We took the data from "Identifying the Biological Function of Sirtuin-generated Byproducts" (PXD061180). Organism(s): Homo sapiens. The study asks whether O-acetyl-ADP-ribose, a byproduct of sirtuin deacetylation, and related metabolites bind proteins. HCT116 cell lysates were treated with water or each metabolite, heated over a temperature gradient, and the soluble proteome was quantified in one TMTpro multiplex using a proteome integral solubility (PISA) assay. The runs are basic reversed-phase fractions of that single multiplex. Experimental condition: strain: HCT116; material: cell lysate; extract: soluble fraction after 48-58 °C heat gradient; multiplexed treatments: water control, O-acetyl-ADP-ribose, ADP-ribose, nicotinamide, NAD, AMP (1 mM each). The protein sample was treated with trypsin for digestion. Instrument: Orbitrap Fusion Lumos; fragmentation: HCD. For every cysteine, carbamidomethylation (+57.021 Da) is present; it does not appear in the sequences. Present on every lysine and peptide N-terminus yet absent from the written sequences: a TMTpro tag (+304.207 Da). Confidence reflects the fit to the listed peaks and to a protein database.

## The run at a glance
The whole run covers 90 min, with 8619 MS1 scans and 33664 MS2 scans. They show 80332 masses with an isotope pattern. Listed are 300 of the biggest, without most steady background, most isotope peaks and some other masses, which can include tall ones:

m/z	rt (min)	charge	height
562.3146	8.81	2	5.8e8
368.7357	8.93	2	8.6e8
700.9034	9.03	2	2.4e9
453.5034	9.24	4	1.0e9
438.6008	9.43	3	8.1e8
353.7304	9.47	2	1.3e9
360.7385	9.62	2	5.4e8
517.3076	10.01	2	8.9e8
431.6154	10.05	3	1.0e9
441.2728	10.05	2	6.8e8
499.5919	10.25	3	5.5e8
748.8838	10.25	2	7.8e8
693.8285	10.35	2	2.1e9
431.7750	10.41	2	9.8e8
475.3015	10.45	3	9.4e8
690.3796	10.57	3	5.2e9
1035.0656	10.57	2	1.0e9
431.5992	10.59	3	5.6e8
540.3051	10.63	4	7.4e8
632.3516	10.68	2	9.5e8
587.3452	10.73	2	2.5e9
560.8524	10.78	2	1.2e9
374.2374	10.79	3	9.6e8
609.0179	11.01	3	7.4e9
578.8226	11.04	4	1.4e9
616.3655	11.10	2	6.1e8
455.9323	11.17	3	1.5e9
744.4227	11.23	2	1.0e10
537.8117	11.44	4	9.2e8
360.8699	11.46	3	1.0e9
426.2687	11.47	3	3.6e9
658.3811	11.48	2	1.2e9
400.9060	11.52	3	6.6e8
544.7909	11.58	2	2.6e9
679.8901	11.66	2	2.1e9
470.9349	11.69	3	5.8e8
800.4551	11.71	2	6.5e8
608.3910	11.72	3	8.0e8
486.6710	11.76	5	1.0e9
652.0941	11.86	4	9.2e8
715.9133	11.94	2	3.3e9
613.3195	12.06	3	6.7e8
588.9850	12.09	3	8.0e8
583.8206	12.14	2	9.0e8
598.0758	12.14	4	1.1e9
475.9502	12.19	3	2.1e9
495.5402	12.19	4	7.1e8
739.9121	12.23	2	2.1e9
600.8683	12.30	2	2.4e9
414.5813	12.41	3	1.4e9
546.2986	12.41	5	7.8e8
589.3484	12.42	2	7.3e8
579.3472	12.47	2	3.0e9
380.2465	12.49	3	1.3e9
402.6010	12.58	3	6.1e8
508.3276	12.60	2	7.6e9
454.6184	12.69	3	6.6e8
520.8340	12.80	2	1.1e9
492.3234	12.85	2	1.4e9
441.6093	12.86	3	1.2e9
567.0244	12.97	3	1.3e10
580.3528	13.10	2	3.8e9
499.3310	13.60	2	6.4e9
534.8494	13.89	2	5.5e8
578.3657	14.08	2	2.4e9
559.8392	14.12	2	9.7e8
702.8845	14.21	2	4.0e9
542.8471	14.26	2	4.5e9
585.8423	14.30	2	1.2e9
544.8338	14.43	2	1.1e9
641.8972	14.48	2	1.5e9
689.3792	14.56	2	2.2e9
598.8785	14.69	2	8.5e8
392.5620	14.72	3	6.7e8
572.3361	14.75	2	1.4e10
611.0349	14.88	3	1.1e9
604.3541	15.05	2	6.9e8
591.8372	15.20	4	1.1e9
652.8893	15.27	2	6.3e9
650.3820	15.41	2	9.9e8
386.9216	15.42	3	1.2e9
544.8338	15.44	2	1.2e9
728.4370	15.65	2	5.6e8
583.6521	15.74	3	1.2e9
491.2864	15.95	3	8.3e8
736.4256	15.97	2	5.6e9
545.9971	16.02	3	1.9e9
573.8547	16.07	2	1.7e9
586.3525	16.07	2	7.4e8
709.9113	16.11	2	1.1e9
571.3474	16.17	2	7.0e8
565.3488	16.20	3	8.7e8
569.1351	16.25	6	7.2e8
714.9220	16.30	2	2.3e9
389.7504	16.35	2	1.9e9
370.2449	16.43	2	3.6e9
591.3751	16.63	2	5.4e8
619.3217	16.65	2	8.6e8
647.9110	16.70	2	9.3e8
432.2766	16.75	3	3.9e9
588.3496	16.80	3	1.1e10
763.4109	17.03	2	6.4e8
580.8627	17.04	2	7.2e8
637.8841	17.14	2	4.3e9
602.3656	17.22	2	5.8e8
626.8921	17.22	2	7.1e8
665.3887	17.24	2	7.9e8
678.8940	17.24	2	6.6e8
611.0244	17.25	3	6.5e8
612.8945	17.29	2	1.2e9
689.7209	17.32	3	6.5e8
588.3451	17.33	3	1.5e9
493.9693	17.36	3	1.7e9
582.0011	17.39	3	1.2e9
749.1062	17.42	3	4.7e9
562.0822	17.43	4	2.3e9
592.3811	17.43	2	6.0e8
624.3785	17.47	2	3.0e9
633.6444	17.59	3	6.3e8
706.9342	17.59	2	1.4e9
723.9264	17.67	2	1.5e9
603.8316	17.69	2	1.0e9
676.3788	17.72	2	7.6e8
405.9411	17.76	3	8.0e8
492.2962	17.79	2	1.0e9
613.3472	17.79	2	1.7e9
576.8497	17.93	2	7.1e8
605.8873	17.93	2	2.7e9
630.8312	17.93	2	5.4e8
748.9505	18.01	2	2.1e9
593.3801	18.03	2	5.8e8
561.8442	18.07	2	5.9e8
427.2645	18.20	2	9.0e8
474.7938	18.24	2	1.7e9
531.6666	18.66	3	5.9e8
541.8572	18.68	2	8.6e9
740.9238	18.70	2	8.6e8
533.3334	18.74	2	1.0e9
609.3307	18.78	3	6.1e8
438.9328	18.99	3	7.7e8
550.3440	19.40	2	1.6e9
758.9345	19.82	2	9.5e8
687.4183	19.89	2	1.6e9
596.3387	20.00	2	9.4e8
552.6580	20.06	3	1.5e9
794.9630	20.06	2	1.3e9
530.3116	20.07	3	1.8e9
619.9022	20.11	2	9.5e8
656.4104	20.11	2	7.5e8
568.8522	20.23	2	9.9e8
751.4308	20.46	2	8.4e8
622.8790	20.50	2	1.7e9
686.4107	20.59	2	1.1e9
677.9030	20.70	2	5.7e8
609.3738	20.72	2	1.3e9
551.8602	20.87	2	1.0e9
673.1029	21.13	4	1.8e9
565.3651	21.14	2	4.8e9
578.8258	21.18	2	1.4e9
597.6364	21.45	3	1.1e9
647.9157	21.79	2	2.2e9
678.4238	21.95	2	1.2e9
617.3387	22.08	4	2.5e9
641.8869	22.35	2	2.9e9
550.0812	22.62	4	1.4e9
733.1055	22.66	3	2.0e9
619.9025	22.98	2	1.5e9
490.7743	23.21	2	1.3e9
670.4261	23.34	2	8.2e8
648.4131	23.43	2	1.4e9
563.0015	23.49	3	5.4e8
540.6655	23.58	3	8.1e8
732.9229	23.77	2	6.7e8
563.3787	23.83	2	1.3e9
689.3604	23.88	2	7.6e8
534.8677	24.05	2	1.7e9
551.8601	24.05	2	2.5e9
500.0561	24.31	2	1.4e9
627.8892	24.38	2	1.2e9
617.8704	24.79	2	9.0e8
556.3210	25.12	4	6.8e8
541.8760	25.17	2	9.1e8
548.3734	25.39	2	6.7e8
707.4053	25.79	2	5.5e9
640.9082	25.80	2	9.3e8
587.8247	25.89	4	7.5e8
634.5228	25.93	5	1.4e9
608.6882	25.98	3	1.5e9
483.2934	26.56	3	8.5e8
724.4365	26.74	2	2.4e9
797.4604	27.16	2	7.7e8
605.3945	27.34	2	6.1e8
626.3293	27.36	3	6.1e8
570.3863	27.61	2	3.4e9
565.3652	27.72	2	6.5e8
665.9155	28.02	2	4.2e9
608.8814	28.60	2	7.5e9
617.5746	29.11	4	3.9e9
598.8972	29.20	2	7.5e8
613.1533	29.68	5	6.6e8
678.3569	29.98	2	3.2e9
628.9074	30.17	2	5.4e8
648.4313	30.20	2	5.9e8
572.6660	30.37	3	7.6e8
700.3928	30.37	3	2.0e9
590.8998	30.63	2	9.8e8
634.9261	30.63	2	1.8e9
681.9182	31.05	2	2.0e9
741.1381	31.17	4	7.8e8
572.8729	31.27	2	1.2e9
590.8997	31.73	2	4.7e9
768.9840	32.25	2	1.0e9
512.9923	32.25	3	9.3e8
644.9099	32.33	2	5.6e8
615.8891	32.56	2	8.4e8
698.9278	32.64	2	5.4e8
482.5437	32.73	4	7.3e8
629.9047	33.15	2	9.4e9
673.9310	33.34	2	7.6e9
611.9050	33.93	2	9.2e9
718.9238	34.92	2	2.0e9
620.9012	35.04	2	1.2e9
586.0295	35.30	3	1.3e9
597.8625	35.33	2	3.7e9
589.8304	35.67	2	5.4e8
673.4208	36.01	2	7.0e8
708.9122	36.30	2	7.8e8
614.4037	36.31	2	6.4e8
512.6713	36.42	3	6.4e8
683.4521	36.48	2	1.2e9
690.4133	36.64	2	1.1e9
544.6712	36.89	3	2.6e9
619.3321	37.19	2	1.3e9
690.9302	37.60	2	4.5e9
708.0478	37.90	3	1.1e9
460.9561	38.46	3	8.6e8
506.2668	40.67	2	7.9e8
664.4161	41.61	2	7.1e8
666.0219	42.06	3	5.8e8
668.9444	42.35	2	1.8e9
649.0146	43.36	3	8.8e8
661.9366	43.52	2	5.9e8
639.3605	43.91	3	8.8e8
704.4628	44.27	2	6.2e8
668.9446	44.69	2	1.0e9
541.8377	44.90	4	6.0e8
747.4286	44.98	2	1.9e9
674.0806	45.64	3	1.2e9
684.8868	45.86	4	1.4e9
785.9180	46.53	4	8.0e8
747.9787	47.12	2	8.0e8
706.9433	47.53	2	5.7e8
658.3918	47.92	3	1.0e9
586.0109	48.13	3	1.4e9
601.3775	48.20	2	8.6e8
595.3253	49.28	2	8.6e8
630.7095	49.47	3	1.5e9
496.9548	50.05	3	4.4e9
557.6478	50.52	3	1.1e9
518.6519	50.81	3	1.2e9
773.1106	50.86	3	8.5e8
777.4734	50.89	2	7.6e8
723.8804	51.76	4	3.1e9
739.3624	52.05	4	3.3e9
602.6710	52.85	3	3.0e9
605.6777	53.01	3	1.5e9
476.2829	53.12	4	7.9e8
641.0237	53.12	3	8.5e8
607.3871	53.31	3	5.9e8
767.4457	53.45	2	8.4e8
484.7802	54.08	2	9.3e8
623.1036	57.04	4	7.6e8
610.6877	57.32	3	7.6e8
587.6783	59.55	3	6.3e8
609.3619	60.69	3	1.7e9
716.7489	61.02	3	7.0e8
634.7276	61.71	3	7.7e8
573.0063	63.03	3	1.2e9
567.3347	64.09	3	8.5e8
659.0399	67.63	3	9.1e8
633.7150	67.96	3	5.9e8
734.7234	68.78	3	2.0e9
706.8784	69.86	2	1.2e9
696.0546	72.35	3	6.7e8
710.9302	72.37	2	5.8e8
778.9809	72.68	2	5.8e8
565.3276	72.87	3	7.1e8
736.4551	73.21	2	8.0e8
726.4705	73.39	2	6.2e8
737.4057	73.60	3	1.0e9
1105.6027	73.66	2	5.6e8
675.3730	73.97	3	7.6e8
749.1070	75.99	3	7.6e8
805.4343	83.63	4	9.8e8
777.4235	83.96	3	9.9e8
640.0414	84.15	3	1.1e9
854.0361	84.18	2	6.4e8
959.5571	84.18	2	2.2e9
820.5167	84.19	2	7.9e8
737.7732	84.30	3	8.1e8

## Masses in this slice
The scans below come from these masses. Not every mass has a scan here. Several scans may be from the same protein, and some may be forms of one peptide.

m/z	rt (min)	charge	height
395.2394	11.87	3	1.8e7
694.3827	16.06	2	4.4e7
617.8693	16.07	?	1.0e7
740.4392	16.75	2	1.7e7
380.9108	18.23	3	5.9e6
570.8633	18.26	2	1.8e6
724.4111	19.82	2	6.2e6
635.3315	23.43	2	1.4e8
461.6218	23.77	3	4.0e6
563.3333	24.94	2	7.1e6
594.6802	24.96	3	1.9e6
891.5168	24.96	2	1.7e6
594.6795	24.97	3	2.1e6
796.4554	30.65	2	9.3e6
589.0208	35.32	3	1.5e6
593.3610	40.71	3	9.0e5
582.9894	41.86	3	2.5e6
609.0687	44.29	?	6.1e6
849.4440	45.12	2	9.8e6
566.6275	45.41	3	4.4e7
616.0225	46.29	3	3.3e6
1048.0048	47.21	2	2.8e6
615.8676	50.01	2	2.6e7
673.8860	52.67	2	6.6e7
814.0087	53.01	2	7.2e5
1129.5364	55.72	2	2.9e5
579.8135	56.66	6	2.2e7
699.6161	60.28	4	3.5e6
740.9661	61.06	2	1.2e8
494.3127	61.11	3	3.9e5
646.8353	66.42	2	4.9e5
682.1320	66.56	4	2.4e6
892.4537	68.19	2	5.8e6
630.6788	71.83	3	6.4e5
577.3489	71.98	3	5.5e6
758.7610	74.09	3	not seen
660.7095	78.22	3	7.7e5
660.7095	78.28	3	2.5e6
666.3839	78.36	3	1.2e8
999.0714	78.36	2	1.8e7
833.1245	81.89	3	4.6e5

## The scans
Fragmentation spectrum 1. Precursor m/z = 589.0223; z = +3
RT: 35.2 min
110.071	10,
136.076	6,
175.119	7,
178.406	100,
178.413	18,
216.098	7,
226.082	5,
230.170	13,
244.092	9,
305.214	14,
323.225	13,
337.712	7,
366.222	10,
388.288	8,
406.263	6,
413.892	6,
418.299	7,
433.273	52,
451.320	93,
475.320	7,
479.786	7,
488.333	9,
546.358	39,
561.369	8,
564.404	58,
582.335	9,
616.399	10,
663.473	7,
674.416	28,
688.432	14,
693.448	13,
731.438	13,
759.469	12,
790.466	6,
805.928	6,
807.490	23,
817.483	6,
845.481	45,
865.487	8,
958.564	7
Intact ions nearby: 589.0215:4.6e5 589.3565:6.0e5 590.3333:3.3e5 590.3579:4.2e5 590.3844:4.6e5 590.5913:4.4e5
Peaks accounted for: y1 at 451.320, y2 at 564.404, y3 at 693.448, y4 at 807.490, b1 at 433.273, b2 at 546.358, b3 at 674.416, b4 at 731.438, b5 at 845.481, b6 at 958.564, y4-NH3 at 790.466, a5 at 817.483, NE-CO internal at 216.098, NE-H2O internal at 226.082, NE internal at 244.092, whole tag at 305.214
Possible peptides:
1. QLQGNINELK, 99%
Protein: Early endosome antigen 1 (EEA1, Q15075)

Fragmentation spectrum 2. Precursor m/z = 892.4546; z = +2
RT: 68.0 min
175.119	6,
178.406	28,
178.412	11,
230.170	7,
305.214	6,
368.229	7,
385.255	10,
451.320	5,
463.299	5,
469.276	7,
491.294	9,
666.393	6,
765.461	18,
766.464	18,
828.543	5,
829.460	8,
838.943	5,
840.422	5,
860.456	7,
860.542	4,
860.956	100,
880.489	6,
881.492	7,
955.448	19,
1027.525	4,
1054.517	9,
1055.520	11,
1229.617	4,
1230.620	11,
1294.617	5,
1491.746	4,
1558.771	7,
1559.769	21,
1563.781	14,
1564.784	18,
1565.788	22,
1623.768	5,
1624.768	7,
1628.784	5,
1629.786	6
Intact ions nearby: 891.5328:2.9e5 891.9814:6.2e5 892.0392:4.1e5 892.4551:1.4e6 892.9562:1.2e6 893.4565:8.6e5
Peaks accounted for: y1 at 175.119, y3 at 385.255, y7 at 829.460, b1 at 491.294, b4 at 840.422, b5 at 955.448, b6 at 1054.517, y3-NH3 at 368.229, y4-NH3 at 469.276, y6-CH4SO at 666.393, y7-CH4SO at 765.461, y8-CH4SO at 880.489, y11-CH4SO at 1229.617, a1 at 463.299, precursor-CH4SO++ at 860.456, whole tag at 305.214, b6 isotope at 1055.520
Possible peptides:
1. WSFDDVPM(ox)TPLR, 99%
Protein: BRCA2 and CDKN1A-interacting protein (BCCIP, Q9P287)

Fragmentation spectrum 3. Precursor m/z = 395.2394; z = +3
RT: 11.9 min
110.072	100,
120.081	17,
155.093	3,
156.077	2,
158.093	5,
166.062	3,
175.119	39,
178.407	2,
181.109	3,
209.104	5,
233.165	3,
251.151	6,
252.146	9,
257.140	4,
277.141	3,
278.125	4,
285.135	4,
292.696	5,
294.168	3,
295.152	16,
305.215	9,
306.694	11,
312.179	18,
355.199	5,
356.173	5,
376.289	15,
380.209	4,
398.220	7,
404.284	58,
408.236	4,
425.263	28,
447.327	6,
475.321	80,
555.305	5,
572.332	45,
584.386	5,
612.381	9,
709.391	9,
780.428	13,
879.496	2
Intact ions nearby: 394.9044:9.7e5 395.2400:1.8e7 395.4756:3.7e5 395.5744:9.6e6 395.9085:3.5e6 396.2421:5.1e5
Peaks accounted for: y1 at 175.119, y2 at 312.179, y3 at 425.263, y4 at 572.332, y5 at 709.391, y5++ at 355.199, y6 at 780.428, b1 at 404.284, b2 at 475.321, b3 at 612.381, b3++ at 306.694, y1-NH3 at 158.093, y2-H2O at 294.168, y2-NH3 at 295.152, y3-NH3 at 408.236, y4-NH3 at 555.305, a1 at 376.289, a2 at 447.327, a3 at 584.386, AH-CO internal at 181.109, AH internal at 209.104, IH internal at 251.151, HF-CO internal at 257.140, HF internal at 285.135, AHF internal at 356.173, HFI internal at 398.220, H immonium at 110.072, F immonium at 120.081, whole tag at 305.215
Possible peptides:
1. VAHFIHR, 99%
Protein: Serine hydroxymethyltransferase, cytosolic (SHMT1, P34896)

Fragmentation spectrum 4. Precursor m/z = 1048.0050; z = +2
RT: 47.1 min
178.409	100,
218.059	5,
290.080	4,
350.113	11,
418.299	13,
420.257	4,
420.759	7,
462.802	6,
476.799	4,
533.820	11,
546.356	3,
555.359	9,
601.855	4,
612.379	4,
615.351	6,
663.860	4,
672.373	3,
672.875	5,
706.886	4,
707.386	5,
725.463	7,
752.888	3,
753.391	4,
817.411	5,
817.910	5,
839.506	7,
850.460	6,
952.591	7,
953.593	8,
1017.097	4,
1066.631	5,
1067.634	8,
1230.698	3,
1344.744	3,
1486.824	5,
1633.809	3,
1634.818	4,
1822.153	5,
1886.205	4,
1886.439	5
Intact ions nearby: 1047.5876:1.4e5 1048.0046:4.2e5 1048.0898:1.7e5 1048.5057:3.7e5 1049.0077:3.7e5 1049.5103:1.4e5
Peaks accounted for: y3 at 350.113, b1 at 418.299, b2 at 555.359, b3 at 612.379, b4 at 725.463, b5 at 839.506, b6 at 952.591, b7 at 1066.631, b7++ at 533.820, b8++ at 615.351, b9++ at 672.373, b9-NH3++ at 663.860, b9++ isotope at 672.875, b6 isotope at 953.593
Possible peptides:
1. LHGLNINYNCEICGN, 99%
Protein: Splicing factor 3A subunit 3 (SF3A3, Q12874)

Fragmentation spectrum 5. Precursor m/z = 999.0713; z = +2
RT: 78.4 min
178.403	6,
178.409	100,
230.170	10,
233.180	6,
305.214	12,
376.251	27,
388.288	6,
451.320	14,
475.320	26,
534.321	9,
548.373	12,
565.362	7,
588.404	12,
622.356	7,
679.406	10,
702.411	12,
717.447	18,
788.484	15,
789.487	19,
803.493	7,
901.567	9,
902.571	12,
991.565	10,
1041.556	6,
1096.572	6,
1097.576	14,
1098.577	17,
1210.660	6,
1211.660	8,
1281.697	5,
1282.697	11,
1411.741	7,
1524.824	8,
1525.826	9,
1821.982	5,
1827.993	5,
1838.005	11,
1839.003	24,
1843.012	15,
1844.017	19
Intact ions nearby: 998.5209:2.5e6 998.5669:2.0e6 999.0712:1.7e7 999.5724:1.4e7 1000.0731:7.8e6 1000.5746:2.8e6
Peaks accounted for: y1 at 451.320, y2 at 565.362, y3 at 679.406, y7 at 1096.572, b1 at 376.251, b2 at 475.320, b3 at 588.404, b4 at 717.447, b5 at 788.484, b6 at 901.567, whole tag at 305.214
Possible peptides:
1. AVLEALGSCLNNK, 99%
Protein: Serine hydroxymethyltransferase, cytosolic (SHMT1, P34896)

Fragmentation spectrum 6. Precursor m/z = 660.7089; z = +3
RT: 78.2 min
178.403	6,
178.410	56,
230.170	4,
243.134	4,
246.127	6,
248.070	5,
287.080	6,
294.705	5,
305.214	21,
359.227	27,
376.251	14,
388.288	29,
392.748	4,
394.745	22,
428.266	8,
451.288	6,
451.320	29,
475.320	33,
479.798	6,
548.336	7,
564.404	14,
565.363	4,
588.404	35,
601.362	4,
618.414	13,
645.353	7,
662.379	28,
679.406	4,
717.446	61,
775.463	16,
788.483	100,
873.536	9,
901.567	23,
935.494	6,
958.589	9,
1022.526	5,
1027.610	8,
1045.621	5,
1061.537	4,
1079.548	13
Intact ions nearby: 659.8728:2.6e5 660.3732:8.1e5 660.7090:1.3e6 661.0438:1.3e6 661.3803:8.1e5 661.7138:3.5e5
Peaks accounted for: -
Possible peptides: not identified

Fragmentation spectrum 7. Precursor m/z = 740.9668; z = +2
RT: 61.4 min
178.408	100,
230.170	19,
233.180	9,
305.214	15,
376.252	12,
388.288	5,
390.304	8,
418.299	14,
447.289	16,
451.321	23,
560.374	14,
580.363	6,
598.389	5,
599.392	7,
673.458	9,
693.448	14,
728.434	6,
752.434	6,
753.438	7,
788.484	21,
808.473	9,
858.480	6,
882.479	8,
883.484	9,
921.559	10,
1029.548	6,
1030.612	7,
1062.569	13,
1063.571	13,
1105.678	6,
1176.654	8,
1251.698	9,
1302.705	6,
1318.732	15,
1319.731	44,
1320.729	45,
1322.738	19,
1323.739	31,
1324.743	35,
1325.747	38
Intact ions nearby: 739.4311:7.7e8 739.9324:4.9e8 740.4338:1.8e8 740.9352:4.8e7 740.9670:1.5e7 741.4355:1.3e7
Peaks accounted for: y1 at 451.321, y2 at 580.363, y3 at 693.448, y4 at 808.473, y5 at 921.559, y7 at 1105.678, b1 at 376.252, b2 at 447.289, b3 at 560.374, b4 at 673.458, b5 at 788.484, b7 at 1030.612, whole tag at 305.214
Possible peptides:
1. AAILDLEK, 99%
Protein: Early endosome antigen 1 (EEA1, Q15075)

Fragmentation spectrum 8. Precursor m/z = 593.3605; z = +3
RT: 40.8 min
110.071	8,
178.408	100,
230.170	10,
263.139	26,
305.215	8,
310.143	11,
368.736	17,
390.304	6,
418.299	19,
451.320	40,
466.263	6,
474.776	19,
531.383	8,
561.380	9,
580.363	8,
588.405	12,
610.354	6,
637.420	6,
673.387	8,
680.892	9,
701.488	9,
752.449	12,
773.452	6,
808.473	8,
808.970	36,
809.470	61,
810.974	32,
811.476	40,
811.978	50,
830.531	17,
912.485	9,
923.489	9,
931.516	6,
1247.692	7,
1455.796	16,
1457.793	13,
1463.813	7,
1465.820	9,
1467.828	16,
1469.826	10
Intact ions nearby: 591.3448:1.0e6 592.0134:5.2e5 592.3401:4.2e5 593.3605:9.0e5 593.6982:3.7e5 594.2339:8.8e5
Peaks accounted for: y1 at 451.320, y6++ at 474.776, y9 at 1247.692, y10++ at 680.892, b1 at 418.299, b2 at 531.383, b4 at 701.488, b5 at 830.531, y6-NH3 at 931.516, y6-NH3++ at 466.263, a1 at 390.304, whole tag at 305.215
Possible peptides:
1. ILLGEGPTNQK, 98%
Protein: Zinc finger HIT domain-containing protein 2 (ZNHIT2, Q9UHR6)

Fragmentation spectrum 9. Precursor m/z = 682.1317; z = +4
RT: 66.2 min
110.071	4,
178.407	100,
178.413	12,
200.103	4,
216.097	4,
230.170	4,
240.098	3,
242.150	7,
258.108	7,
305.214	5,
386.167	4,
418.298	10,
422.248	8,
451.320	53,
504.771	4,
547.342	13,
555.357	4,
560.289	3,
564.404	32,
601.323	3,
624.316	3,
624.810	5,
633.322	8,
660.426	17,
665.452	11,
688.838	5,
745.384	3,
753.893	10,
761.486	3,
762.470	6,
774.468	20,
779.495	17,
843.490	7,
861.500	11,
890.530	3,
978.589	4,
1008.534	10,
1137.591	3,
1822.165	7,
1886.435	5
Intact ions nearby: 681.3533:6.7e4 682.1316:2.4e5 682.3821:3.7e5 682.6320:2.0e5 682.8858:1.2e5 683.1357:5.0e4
Peaks accounted for: y1 at 451.320, y2 at 564.404, y3 at 665.452, y4 at 779.495, y6 at 978.589, b1 at 418.298, b2 at 547.342, b3 at 660.426, b4 at 774.468, b5 at 861.500, b6 at 1008.534, y4-H2O at 761.486, y4-NH3 at 762.470, y5-NH3 at 890.530, b5-H2O at 843.490, QA internal at 200.103, NT internal at 216.097, QE-H2O internal at 240.098, QL internal at 242.150, QE internal at 258.108, QEQ internal at 386.167, whole tag at 305.214
Possible peptides:
1. LELNSM(ox)QEQLIQAQNTLK, 99%
Protein: Early endosome antigen 1 (EEA1, Q15075)

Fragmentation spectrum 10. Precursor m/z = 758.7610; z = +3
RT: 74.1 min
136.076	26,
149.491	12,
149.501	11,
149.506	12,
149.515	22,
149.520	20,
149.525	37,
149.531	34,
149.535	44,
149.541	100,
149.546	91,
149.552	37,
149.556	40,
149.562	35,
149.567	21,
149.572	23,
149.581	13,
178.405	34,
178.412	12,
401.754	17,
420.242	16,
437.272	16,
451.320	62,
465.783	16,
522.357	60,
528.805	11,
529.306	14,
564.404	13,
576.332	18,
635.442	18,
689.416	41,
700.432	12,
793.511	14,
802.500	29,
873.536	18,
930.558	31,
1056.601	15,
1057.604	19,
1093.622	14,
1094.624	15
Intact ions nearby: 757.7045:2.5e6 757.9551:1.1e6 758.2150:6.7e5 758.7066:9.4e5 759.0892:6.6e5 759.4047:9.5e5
Peaks accounted for: y1 at 451.320, y2 at 522.357, y3 at 635.442, y5 at 793.511, b1 at 420.242, b3 at 576.332, b4 at 689.416, b5 at 802.500, b6 at 873.536, b7 at 930.558, b8 at 1093.622, Y immonium at 136.076, b8 isotope at 1094.624
Possible peptides:
1. N(deam)GVIIAGYCVEGTLAK, 99%
Protein: Cleavage and polyadenylation specificity factor subunit 3 (CPSF3, Q9UKF6)

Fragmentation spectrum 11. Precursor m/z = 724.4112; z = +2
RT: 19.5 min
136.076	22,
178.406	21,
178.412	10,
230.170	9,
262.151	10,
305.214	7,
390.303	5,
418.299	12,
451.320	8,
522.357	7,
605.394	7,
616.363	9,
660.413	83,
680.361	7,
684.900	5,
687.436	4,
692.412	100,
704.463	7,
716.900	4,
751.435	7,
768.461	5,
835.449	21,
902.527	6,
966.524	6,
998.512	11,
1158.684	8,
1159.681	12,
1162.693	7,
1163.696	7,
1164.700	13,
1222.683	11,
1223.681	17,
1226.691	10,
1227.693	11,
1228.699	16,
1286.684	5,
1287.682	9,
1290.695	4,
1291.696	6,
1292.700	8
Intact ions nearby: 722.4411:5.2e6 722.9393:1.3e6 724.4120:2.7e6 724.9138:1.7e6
Peaks accounted for: y1 at 451.320, y2 at 522.357, y4 at 768.461, b1 at 418.299, b3 at 680.361, y3-CH4SO at 605.394, y4-CH4SO at 704.463, y4-NH3 at 751.435, y6-CH4SO at 966.524, b3-CH4SO at 616.363, a1 at 390.303, precursor-CH4SO++ at 692.412, whole tag at 305.214
Possible peptides:
1. LM(ox)DVM(ox)AK, 90%
Protein: Splicing factor 3A subunit 3 (SF3A3, Q12874)

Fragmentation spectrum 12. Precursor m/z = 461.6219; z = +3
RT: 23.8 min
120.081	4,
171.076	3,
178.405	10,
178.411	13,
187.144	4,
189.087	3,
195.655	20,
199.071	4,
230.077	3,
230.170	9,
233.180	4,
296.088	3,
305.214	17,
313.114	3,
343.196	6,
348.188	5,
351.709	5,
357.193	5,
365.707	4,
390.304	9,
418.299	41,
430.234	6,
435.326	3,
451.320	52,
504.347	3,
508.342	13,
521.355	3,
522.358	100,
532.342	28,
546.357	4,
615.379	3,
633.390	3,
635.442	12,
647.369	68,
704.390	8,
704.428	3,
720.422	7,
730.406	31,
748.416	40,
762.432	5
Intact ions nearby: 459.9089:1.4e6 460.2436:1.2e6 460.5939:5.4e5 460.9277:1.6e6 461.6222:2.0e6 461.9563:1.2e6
Peaks accounted for: y1 at 451.320, y2 at 522.358, y3 at 635.442, b1 at 418.299, b2 at 532.342, b3 at 647.369, b4 at 748.416, b4-H2O at 730.406, a1 at 390.304, a2 at 504.347, a4 at 720.422, ND internal at 230.077, whole tag at 305.214
Possible peptides:
1. INDTIAK, 50%
2. LNDTLAK, 50%
The I/L forms fit the peaks equally well.
Protein: C2 domain-containing protein 5 (C2CD5, Q86YS7) (or a close relative)

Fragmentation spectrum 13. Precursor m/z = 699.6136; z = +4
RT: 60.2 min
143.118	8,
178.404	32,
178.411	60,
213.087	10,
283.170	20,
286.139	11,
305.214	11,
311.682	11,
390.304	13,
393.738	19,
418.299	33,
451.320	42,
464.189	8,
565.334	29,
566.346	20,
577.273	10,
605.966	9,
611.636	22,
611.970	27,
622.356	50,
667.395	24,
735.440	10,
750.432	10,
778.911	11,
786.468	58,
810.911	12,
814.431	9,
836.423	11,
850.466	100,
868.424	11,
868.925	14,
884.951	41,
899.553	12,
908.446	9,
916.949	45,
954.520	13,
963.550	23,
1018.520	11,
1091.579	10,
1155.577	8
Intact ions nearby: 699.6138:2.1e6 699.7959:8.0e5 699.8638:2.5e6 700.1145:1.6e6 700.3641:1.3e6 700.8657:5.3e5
Peaks accounted for: y1 at 451.320, y2 at 566.346, y3 at 667.395, y4 at 814.431, y6 at 1018.520, y7 at 1155.577, y12++ at 810.911, y13++ at 868.424, y14++ at 916.949, y14+++ at 611.636, b1 at 418.299, b2 at 565.334, b3 at 622.356, b4 at 735.440, b5 at 850.466, b6 at 963.550, y4-CH4SO at 750.432, y6-CH4SO at 954.520, y7-CH4SO at 1091.579, y12-CH4SO++ at 778.911, y13-CH4SO++ at 836.423, y14-CH4SO++ at 884.951, b5-CH4SO at 786.468, b6-CH4SO at 899.553, a1 at 390.304, PD internal at 213.087, GLD internal at 286.139, PDGGH internal at 464.189, PDGGHL internal at 577.273, whole tag at 305.214, y14+++ isotope at 611.970, y13++ isotope at 868.925
Possible peptides:
1. IM(ox)GLDLPDGGHLTHGFM(ox)TDK, 99%
Protein: Serine hydroxymethyltransferase, cytosolic (SHMT1, P34896)

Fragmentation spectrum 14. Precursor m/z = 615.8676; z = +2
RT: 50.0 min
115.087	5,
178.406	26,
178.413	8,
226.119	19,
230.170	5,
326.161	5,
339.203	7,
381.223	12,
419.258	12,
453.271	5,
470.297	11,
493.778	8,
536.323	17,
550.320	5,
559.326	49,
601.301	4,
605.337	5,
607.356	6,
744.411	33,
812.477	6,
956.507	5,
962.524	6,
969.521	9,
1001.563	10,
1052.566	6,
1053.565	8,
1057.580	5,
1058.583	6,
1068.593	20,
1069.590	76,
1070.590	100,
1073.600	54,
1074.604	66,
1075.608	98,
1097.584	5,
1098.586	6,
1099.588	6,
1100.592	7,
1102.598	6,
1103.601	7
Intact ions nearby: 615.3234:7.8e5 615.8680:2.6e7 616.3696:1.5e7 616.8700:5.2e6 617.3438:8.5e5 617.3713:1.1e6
Peaks accounted for: y4 at 470.297, y6 at 812.477, b1 at 419.258, b2 at 605.337, b5++ at 493.778, b6++ at 550.320, y4-NH3 at 453.271, b3-NH3 at 744.411, b5-NH3 at 969.521, precursor-NH3++ at 607.356
Possible peptides:
1. NWRPQLL, 80%
2. none of these, 20%
Protein: Solute carrier family 12 member 6 (SLC12A6, Q9UHW9) (or a close relative), if the peptide is right

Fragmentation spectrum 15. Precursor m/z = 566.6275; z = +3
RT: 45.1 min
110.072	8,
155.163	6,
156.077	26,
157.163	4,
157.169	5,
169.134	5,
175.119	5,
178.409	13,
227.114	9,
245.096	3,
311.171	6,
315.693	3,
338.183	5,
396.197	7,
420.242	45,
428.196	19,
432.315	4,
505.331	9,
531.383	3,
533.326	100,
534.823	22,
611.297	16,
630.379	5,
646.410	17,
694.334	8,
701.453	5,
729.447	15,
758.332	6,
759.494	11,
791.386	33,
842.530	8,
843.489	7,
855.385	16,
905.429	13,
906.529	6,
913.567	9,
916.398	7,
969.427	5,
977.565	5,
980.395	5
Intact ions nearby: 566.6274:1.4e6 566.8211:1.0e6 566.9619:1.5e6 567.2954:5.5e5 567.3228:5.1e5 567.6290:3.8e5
Peaks accounted for: y1 at 175.119, y2 at 338.183, y4 at 611.297, y5 at 758.332, y6 at 855.385, y6++ at 428.196, y7 at 969.427, b1 at 420.242, b2 at 533.326, b3 at 630.379, b4 at 729.447, b5 at 843.489, y5-CH4SO at 694.334, y6-CH4SO at 791.386, y6-CH4SO++ at 396.197, y7-CH4SO at 905.429, a2 at 505.331, a4 at 701.453, PM(ox) internal at 245.096, PVN internal at 311.171
Possible peptides:
1. DIPVNPM(ox)CIYR, 99%
Protein: Antithrombin-III (SERPINC1, P41361, Bos taurus), a common contaminant

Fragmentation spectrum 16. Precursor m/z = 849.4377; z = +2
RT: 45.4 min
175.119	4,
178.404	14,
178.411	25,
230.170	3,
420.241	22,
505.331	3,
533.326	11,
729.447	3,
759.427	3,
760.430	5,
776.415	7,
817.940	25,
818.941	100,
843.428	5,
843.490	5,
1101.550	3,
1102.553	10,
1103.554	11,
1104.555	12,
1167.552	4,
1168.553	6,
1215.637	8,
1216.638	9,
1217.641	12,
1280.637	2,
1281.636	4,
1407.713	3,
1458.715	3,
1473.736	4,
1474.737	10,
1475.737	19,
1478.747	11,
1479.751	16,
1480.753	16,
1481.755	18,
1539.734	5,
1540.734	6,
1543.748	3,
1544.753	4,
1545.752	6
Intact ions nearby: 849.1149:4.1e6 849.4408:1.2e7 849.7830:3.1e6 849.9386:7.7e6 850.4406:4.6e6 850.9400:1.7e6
The same neutral mass as scan 15, in a different charge state and at about the same time. Shared peaks include scan 15's b1, b2, b4, b5 and y1.
Peaks accounted for: y1 at 175.119, b1 at 420.241, b2 at 533.326, b4 at 729.447, b5 at 843.490, y9-CH4SO at 1101.550, a2 at 505.331
Possible peptides:
1. DIPVNPM(ox)CIYR, 90%
Protein: Antithrombin-III (SERPINC1, P41361, Bos taurus), a common contaminant

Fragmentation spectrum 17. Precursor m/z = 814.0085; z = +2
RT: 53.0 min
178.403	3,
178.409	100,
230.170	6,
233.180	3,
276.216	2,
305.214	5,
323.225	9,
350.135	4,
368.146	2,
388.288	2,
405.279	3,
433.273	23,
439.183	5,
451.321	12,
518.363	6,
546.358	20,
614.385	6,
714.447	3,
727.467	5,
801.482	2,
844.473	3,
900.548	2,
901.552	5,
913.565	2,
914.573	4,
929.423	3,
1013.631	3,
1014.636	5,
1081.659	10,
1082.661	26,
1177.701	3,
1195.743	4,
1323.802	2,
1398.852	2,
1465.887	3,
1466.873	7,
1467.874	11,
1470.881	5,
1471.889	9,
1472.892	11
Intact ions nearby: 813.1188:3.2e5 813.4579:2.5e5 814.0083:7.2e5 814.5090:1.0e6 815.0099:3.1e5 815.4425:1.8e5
Peaks accounted for: y1 at 451.321, y2 at 614.385, y3 at 727.467, y5 at 913.565, y7 at 1081.659, b1 at 433.273, b2 at 546.358, b4 at 714.447, b5 at 801.482, b6 at 900.548, b7 at 1013.631, a1 at 405.279, a2 at 518.363, whole tag at 305.214
Possible peptides:
1. QIPASVLYK, 99%
Protein: tRNA (guanine(37)-N(1))-methyltransferase (TRMT5, Q32P41)

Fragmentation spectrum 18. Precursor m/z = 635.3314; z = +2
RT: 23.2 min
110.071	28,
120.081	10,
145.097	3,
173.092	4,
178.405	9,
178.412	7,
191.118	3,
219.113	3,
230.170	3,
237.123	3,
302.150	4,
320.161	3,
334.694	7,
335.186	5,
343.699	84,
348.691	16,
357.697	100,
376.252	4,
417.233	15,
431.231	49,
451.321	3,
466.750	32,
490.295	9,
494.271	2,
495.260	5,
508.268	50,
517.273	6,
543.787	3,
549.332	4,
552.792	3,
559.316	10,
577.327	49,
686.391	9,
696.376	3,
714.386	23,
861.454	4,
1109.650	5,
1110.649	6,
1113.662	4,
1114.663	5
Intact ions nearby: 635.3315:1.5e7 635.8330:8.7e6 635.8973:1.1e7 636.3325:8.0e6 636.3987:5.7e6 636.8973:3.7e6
Peaks accounted for: y2 at 237.123, b1 at 376.252, b2 at 490.295, b3 at 577.327, b4 at 714.386, b4++ at 357.697, b5 at 861.454, b5++ at 431.231, b6++ at 466.750, b7++ at 517.273, b8++ at 552.792, y2-H2O at 219.113, y3-H2O at 320.161, b3-H2O at 559.316, b4-H2O at 696.376, b4-H2O++ at 348.691, b7-H2O++ at 508.268, b8-H2O++ at 543.787, a3 at 549.332, a4 at 686.391, AT-CO internal at 145.097, AT internal at 173.092, H immonium at 110.071, F immonium at 120.081
Possible peptides:
1. ANSHFATAF, 99%
Protein: Antithrombin-III (SERPINC1, P41361, Bos taurus), a common contaminant

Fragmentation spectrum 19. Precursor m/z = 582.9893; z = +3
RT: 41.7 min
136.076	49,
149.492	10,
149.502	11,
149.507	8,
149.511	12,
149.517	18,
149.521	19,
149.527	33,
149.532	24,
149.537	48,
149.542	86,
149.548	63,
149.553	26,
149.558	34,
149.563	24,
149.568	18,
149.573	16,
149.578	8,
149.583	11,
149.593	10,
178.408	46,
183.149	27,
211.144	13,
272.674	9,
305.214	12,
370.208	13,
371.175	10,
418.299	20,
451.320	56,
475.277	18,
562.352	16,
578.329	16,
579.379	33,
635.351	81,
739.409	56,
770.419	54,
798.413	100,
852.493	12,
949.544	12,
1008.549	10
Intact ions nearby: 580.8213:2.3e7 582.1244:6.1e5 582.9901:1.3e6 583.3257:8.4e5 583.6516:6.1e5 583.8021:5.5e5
Peaks accounted for: y1 at 451.320, y2 at 579.379, y3 at 739.409, y3++ at 370.208, y4 at 852.493, y5 at 949.544, y5++ at 475.277, b1 at 418.299, b2 at 578.329, b3 at 635.351, b4 at 798.413, b6 at 1008.549, y2-NH3 at 562.352, a4 at 770.419, PL-CO internal at 183.149, PL internal at 211.144, PLC internal at 371.175, Y immonium at 136.076, whole tag at 305.214
Possible peptides:
1. LCGYPLCQK, 99%
Protein: Putative RNA polymerase II subunit B1 CTD phosphatase RPAP2 (RPAP2, Q8IXW5)

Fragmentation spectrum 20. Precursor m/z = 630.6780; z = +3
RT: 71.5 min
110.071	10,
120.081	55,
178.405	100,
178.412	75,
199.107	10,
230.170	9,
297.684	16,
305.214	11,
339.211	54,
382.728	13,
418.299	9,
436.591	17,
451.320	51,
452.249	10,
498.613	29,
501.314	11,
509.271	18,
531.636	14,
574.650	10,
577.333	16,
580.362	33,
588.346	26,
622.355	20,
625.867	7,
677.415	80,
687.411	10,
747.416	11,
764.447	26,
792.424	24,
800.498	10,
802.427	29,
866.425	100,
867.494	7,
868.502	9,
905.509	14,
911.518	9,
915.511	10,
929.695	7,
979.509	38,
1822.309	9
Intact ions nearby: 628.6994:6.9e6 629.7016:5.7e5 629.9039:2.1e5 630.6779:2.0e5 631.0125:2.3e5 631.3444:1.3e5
Peaks accounted for: y1 at 451.320, y2 at 580.362, y3 at 677.415, y3++ at 339.211, y4 at 764.447, y4++ at 382.728, y5 at 911.518, b1 at 452.249, b2 at 509.271, b3 at 622.355, b5 at 866.425, b6 at 979.509, y4-NH3 at 747.416, b5-CH4SO at 802.427, b6-CH4SO at 915.511, F immonium at 120.081, whole tag at 305.214
Possible peptides:
1. M(ox)GLEDLFSPEK, 99%
Protein: Antithrombin-III (SERPINC1, P41361, Bos taurus), a common contaminant

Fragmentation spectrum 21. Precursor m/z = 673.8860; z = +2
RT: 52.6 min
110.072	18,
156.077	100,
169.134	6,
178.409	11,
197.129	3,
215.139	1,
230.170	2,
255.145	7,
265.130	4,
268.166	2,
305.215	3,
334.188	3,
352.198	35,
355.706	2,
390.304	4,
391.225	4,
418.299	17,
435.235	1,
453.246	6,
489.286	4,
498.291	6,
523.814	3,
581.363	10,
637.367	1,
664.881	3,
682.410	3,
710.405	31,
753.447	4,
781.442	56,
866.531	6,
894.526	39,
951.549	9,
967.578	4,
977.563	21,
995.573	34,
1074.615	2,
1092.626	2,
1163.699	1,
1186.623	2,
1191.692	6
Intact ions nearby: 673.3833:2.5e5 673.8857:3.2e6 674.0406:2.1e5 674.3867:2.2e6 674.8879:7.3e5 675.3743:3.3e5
Peaks accounted for: y1 at 156.077, y2 at 255.145, y3 at 352.198, y4 at 453.246, y6 at 637.367, b1 at 418.299, b2 at 581.363, b3 at 710.405, b4 at 781.442, b5 at 894.526, b6 at 995.573, b7 at 1092.626, b8 at 1191.692, y3-H2O at 334.188, y4-H2O at 435.235, b6-H2O at 977.563, b7-H2O at 1074.615, a1 at 390.304, a3 at 682.410, a4 at 753.447, a5 at 866.531, a6 at 967.578, a8 at 1163.699, precursor-H2O++ at 664.881, PV-CO internal at 169.134, PV internal at 197.129, LT internal at 215.139, H immonium at 110.072, whole tag at 305.215
Possible peptides:
1. LYEALTPVH, 99%
Protein: Cleavage and polyadenylation specificity factor subunit 3 (CPSF3, Q9UKF6)

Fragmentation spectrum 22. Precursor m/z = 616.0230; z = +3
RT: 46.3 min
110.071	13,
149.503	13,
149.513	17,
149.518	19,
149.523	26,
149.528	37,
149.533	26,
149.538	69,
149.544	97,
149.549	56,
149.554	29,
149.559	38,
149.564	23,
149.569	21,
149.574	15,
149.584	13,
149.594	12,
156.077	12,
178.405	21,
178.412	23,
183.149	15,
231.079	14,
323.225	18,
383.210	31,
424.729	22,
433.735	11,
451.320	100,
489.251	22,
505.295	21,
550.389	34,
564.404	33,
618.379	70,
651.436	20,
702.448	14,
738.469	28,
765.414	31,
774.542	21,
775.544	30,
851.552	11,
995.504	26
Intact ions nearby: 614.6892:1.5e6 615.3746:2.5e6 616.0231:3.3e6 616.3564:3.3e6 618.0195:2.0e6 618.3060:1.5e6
Peaks accounted for: y1 at 451.320, y2 at 550.389, y3 at 651.436, y4 at 738.469, y5 at 851.552, b2 at 505.295, b3 at 618.379, b4 at 765.414, b6 at 995.504
Possible peptides:
1. EALM(ox)TELSTVK, 99%
Protein: Early endosome antigen 1 (EEA1, Q15075)

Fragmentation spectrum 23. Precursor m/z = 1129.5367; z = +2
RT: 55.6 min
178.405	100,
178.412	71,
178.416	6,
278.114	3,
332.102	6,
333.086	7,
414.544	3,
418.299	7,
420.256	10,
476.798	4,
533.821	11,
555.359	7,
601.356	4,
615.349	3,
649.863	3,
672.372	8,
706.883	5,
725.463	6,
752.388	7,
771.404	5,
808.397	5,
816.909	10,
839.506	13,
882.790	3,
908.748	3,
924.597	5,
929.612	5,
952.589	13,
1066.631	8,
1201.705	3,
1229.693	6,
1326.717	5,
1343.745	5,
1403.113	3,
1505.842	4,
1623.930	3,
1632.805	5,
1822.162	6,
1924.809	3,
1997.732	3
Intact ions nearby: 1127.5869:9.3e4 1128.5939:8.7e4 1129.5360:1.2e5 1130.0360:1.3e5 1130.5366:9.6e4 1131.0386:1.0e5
Relative to scan 4, this peptide measures about 163.06 Da heavier. The peaks in common include that scan's b1, b2, b4, b5, b6, b7, b8++ and b9++.
Peaks accounted for: b1 at 418.299, b2 at 555.359, b4 at 725.463, b5 at 839.506, b6 at 952.589, b7 at 1066.631, b8 at 1229.693, b8++ at 615.349, b9 at 1343.745, b9++ at 672.372, b10++ at 752.388, b11 at 1632.805, b11++ at 816.909, y2-H2O at 278.114, b9-NH3 at 1326.717, b11-NH3++ at 808.397, a6 at 924.597, a8 at 1201.705, CGN internal at 332.102
Possible peptides:
1. LHGLNINYNCEICGNY, 99%
Protein: Splicing factor 3A subunit 3 (SF3A3, Q12874)

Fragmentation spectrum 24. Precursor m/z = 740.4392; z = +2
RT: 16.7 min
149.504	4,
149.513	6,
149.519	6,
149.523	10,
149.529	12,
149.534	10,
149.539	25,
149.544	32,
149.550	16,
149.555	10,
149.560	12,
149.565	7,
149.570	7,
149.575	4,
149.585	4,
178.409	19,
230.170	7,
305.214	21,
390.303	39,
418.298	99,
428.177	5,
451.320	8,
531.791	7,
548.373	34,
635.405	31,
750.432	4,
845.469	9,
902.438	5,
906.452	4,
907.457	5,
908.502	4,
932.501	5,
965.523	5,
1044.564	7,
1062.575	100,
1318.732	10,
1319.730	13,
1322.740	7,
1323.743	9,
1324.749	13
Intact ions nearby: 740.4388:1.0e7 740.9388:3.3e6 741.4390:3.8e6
Peaks accounted for: y1 at 451.320, y2 at 548.373, y3 at 635.405, y4 at 750.432, y6 at 908.502, y7 at 965.523, y8 at 1062.575, y8++ at 531.791, b1 at 418.298, b6 at 845.469, b7 at 932.501, y8-H2O at 1044.564, a1 at 390.303, PGGTD internal at 428.177, whole tag at 305.214
Possible peptides:
1. IPGGTDSPK, 99%
Protein: AP-4 complex accessory subunit Tepsin (TEPSIN, Q96N21)

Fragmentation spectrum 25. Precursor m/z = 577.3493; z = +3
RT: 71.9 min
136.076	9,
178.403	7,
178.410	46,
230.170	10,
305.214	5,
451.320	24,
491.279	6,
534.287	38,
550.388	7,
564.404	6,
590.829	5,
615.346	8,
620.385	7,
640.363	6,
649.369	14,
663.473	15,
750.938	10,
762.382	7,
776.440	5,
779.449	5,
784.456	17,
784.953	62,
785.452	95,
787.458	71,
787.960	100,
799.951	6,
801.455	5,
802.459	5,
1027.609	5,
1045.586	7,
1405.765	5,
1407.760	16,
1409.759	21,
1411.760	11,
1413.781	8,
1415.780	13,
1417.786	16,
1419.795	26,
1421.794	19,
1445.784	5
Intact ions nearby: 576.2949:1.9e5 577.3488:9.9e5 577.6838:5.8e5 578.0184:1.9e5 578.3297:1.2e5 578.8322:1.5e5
Peaks accounted for: y1 at 451.320, y2 at 550.388, y3 at 663.473, y7 at 1027.609, y9++ at 620.385, b2 at 491.279, whole tag at 305.214
Possible peptides:
1. GELVGGLDIVK and a sodium ion in place of a proton (+21.982 Da), position not fixed by the fragments, 40%
2. none of these, 60%
Protein: Glutaredoxin-3 (GLRX3, O76003), if the peptide is right

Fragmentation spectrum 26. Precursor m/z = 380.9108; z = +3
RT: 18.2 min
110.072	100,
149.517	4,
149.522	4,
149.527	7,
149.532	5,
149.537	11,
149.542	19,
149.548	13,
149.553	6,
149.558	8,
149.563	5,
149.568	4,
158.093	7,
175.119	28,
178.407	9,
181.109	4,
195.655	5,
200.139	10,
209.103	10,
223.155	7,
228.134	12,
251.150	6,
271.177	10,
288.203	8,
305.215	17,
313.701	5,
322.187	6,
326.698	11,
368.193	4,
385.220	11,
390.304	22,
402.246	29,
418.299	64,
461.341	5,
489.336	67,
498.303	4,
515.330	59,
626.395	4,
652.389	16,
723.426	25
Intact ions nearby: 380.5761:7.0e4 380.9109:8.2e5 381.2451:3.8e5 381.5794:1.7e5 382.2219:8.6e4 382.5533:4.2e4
Peaks accounted for: y1 at 175.119, y2 at 288.203, y3 at 402.246, y4 at 515.330, y5 at 652.389, y5++ at 326.698, y6 at 723.426, b1 at 418.299, b2 at 489.336, b3 at 626.395, b3++ at 313.701, y1-NH3 at 158.093, y2-NH3 at 271.177, y3-NH3 at 385.220, y4-NH3 at 498.303, a1 at 390.304, a2 at 461.341, AH-CO internal at 181.109, LN-CO internal at 200.139, AH internal at 209.103, HL-CO internal at 223.155, LN internal at 228.134, HL internal at 251.150, AHL internal at 322.187, H immonium at 110.072, whole tag at 305.215
Possible peptides:
1. IAHLNLR, 99%
Protein: tRNA (guanine(37)-N(1))-methyltransferase (TRMT5, Q32P41)

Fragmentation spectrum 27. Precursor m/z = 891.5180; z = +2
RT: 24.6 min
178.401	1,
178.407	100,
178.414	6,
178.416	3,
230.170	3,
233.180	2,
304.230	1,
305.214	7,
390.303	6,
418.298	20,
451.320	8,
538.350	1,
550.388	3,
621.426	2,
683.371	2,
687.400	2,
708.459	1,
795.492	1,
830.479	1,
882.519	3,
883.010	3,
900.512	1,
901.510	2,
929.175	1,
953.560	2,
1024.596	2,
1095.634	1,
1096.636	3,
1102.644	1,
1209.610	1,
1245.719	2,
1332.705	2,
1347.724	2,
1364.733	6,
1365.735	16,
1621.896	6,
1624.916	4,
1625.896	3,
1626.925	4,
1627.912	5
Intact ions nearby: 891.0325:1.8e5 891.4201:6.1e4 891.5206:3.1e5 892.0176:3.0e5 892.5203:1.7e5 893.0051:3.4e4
Peaks accounted for: y1 at 451.320, y2 at 550.388, y3 at 621.426, y4 at 708.459, y5 at 795.492, y6 at 882.519, y7 at 953.560, y8 at 1024.596, y9 at 1095.634, y12 at 1364.733, b1 at 418.298, b4 at 687.400, b7 at 900.512, a1 at 390.303, precursor-NH3++ at 883.010, whole tag at 305.214, b7 isotope at 901.510
Possible peptides:
1. LPGDAAASSSAVK, 99%
Protein: RNA polymerase I-specific transcription initiation factor RRN3 (RRN3, Q9NYV6)

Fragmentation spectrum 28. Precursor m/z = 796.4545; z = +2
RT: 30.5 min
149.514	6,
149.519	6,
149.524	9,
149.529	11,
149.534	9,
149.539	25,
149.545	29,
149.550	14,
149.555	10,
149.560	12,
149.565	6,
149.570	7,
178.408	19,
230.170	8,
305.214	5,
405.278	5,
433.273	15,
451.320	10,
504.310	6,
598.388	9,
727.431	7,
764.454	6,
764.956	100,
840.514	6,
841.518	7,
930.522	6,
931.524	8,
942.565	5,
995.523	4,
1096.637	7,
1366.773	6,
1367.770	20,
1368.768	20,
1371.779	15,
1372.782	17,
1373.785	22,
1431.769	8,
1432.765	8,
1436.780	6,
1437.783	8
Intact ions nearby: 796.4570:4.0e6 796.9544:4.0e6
Peaks accounted for: y1 at 451.320, y2 at 598.388, y3 at 727.431, y4 at 840.514, b1 at 433.273, b2 at 504.310, b6-CH4SO at 930.522, a1 at 405.278, precursor-CH4SO++ at 764.454, whole tag at 305.214
Possible peptides:
1. QAM(ox)TLEFK, 90%
Protein: Serine hydroxymethyltransferase, cytosolic (SHMT1, P34896)

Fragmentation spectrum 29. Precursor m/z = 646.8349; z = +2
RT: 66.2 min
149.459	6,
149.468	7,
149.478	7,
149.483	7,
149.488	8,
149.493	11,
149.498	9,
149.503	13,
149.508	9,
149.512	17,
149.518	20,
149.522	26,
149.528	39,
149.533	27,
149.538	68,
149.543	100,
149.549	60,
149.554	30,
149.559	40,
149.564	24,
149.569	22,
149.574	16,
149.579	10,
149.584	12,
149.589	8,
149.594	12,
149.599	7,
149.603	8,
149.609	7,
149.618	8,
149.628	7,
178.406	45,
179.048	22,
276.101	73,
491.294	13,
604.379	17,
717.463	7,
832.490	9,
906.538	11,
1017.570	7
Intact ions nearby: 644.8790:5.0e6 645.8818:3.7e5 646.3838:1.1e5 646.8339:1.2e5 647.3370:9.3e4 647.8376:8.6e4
Peaks accounted for: y1 at 179.048, y2 at 276.101, b1 at 491.294, b2 at 604.379, b3 at 717.463, b4 at 832.490, b6 at 1017.570
Possible peptides:
1. WLLDGQPC, 99%
Protein: tRNA (guanine(37)-N(1))-methyltransferase (TRMT5, Q32P41)

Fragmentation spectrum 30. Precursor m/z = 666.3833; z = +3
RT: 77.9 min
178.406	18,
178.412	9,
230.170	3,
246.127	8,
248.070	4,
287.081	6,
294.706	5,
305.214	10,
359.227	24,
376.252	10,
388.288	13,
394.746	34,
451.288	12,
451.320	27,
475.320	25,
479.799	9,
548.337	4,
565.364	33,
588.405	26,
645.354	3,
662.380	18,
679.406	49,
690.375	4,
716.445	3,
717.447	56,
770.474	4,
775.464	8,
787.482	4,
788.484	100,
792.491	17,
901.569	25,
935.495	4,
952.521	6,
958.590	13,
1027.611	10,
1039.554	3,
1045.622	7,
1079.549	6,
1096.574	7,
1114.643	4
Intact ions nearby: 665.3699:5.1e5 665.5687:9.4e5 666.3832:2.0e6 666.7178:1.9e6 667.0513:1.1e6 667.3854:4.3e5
The same neutral mass as scan 5, in a different charge state. The peaks in common include scan 5's b3, b4, b5, b6, y1, y2, y3 and y7.
Peaks accounted for: y1 at 451.320, y2 at 565.364, y3 at 679.406, y4 at 792.491, y5 at 952.521, y6 at 1039.554, y7 at 1096.574, b1 at 376.252, b2 at 475.320, b3 at 588.405, b4 at 717.447, b5 at 788.484, b6 at 901.569, b7 at 958.590, b8 at 1045.622, y2-NH3 at 548.337, y3-NH3 at 662.380, y4-NH3 at 775.464, y5-NH3 at 935.495, y7-NH3 at 1079.549, b5-H2O at 770.474, b8-H2O at 1027.611, SC internal at 248.070, whole tag at 305.214
Possible peptides:
1. AVLEALGSCLNNK, 99%
Protein: Serine hydroxymethyltransferase, cytosolic (SHMT1, P34896)

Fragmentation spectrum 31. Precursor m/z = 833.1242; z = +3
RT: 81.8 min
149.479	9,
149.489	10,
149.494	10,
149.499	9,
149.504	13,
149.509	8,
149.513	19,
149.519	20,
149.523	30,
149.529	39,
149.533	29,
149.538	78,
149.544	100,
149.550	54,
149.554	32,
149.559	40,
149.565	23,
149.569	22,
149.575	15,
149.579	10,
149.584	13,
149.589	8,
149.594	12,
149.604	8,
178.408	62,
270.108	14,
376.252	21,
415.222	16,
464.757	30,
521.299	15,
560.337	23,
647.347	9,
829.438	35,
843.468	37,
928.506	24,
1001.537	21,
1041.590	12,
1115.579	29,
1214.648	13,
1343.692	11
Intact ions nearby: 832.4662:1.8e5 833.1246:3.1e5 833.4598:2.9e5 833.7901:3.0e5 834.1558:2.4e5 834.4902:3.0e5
Peaks accounted for: y6 at 647.347, y8 at 843.468, y10 at 1001.537, y11 at 1115.579, y12 at 1214.648, y13 at 1343.692, b1 at 376.252, b3 at 560.337, b6 at 829.438, b7 at 928.506, b8 at 1041.590, PGD internal at 270.108
Possible peptides:
1. APSPGDVLLEVNGTPVSGLTNR, 99%
Protein: Membrane-associated guanylate kinase, WW and PDZ domain-containing protein 3 (MAGI3, Q5TCQ9)

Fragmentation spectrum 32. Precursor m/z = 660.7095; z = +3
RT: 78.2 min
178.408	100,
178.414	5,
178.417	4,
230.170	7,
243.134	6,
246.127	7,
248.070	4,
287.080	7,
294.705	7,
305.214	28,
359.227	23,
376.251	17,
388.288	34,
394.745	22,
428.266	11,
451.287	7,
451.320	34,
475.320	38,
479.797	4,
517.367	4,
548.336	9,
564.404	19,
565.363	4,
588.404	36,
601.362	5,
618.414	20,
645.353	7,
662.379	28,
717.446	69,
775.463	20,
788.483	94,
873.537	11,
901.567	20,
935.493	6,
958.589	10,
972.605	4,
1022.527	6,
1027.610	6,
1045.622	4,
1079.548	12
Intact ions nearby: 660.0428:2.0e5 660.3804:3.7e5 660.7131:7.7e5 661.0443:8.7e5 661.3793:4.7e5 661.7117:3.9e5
Peaks accounted for: y1 at 451.320, y2 at 565.363, y3 at 662.379, y4 at 775.463, y5 at 935.493, y6 at 1022.527, y7 at 1079.548, b1 at 376.251, b2 at 475.320, b3 at 588.404, b4 at 717.446, b5 at 788.483, b6 at 901.567, b7 at 958.589, b8 at 1045.622, y2-NH3 at 548.336, y3-NH3 at 645.353, b8-H2O at 1027.610, LE internal at 243.134, SC internal at 248.070, whole tag at 305.214
Possible peptides:
1. AVLEALGSCLN(-nh3)NK, 45%
2. AVLEALGSCLNN(-nh3)K, 30%
3. none of these, 25%
The fragments leave the site open.
Protein: Serine hydroxymethyltransferase, cytosolic (SHMT1, P34896), if the peptide is right

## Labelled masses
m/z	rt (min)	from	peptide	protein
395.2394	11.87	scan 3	VAHFIHR	SHMT1
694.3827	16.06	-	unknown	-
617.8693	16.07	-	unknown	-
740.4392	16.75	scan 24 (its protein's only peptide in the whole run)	IPGGTDSPK	TEPSIN (rests on one peptide)
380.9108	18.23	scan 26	IAHLNLR	TRMT5
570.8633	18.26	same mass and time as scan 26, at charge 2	IAHLNLR	TRMT5
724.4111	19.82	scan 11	LM(ox)DVM(ox)AK	SF3A3
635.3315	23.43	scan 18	ANSHFATAF	SERPINC1 of Bos taurus, a contaminant
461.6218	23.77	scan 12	INDTIAK (I or L uncertain)	C2CD5 (or a close relative)
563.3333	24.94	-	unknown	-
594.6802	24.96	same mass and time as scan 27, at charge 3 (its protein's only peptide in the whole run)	LPGDAAASSSAVK	RRN3 (rests on one peptide)
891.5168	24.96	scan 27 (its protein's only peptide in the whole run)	LPGDAAASSSAVK	RRN3 (rests on one peptide)
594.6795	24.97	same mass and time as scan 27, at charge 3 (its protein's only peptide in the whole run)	LPGDAAASSSAVK	RRN3 (rests on one peptide)
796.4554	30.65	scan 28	QAM(ox)TLEFK	SHMT1
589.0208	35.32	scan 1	QLQGNINELK	EEA1
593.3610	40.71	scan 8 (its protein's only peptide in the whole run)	ILLGEGPTNQK	ZNHIT2 (rests on one peptide)
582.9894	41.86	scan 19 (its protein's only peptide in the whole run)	LCGYPLCQK	RPAP2 (rests on one peptide)
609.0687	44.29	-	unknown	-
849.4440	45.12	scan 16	DIPVNPM(ox)CIYR	SERPINC1 of Bos taurus, a contaminant
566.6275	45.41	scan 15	DIPVNPM(ox)CIYR	SERPINC1 of Bos taurus, a contaminant
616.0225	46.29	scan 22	EALM(ox)TELSTVK	EEA1
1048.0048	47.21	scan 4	LHGLNINYNCEICGN	SF3A3
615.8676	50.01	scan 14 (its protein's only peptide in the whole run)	NWRPQLL (uncertain)	SLC12A6 (or a close relative), if the peptide is right (rests on one peptide)
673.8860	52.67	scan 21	LYEALTPVH	CPSF3
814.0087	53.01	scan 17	QIPASVLYK	TRMT5
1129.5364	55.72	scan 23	LHGLNINYNCEICGNY	SF3A3
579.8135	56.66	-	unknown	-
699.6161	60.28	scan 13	IM(ox)GLDLPDGGHLTHGFM(ox)TDK	SHMT1
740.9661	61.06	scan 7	AAILDLEK	EEA1
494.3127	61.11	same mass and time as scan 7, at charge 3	AAILDLEK	EEA1
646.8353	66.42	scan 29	WLLDGQPC	TRMT5
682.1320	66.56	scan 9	LELNSM(ox)QEQLIQAQNTLK	EEA1
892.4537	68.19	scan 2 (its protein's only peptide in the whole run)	WSFDDVPM(ox)TPLR	BCCIP (rests on one peptide)
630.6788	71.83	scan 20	M(ox)GLEDLFSPEK	SERPINC1 of Bos taurus, a contaminant
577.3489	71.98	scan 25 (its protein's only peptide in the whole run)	GELVGGLDIVK with a sodium ion in place of a proton (+21.982 Da); the site is not settled (only a guess)	GLRX3, if the peptide is right (rests on one peptide)
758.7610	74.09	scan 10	N(deam)GVIIAGYCVEGTLAK	CPSF3
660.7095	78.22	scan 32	AVLEALGSCLN(-nh3)NK (only a guess)	SHMT1, if the peptide is right
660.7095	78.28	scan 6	unknown	-
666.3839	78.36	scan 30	AVLEALGSCLNNK	SHMT1
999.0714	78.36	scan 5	AVLEALGSCLNNK	SHMT1
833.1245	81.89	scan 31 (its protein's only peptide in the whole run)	APSPGDVLLEVNGTPVSGLTNR	MAGI3 (rests on one peptide)

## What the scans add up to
- Scans 1, 7, 9 and 22: 4 peptides of Early endosome antigen 1 (EEA1, Q15075). These scans cover residues 849-859, 885-892, 931-948 and 956-965 of its 1411 residues.
- Scans 3, 5, 13, 28 and 30: 4 peptides of Serine hydroxymethyltransferase, cytosolic (SHMT1, P34896). These scans cover residues 60-72, 138-157, 318-325 and 421-427 of its 483 residues. Scan 32 may belong here too.
- Scans 4, 11 and 23: 3 peptides of Splicing factor 3A subunit 3 (SF3A3, Q12874). These scans cover residues 18-24 and 399-414 of its 501 residues.
- Scans 10 and 21: 2 peptides of Cleavage and polyadenylation specificity factor subunit 3 (CPSF3, Q9UKF6). These scans cover residues 350-365 and 676-684 of its 684 residues.
- Scans 15, 16, 18 and 20: 3 peptides of Antithrombin-III (SERPINC1, P41361, Bos taurus), a common contaminant. These scans cover residues 47-57, 87-95 and 371-381 of its 465 residues.
- Scans 17, 26 and 29: 3 peptides of tRNA (guanine(37)-N(1))-methyltransferase (TRMT5, Q32P41). These scans cover residues 206-212, 401-408 and 467-475 of its 509 residues.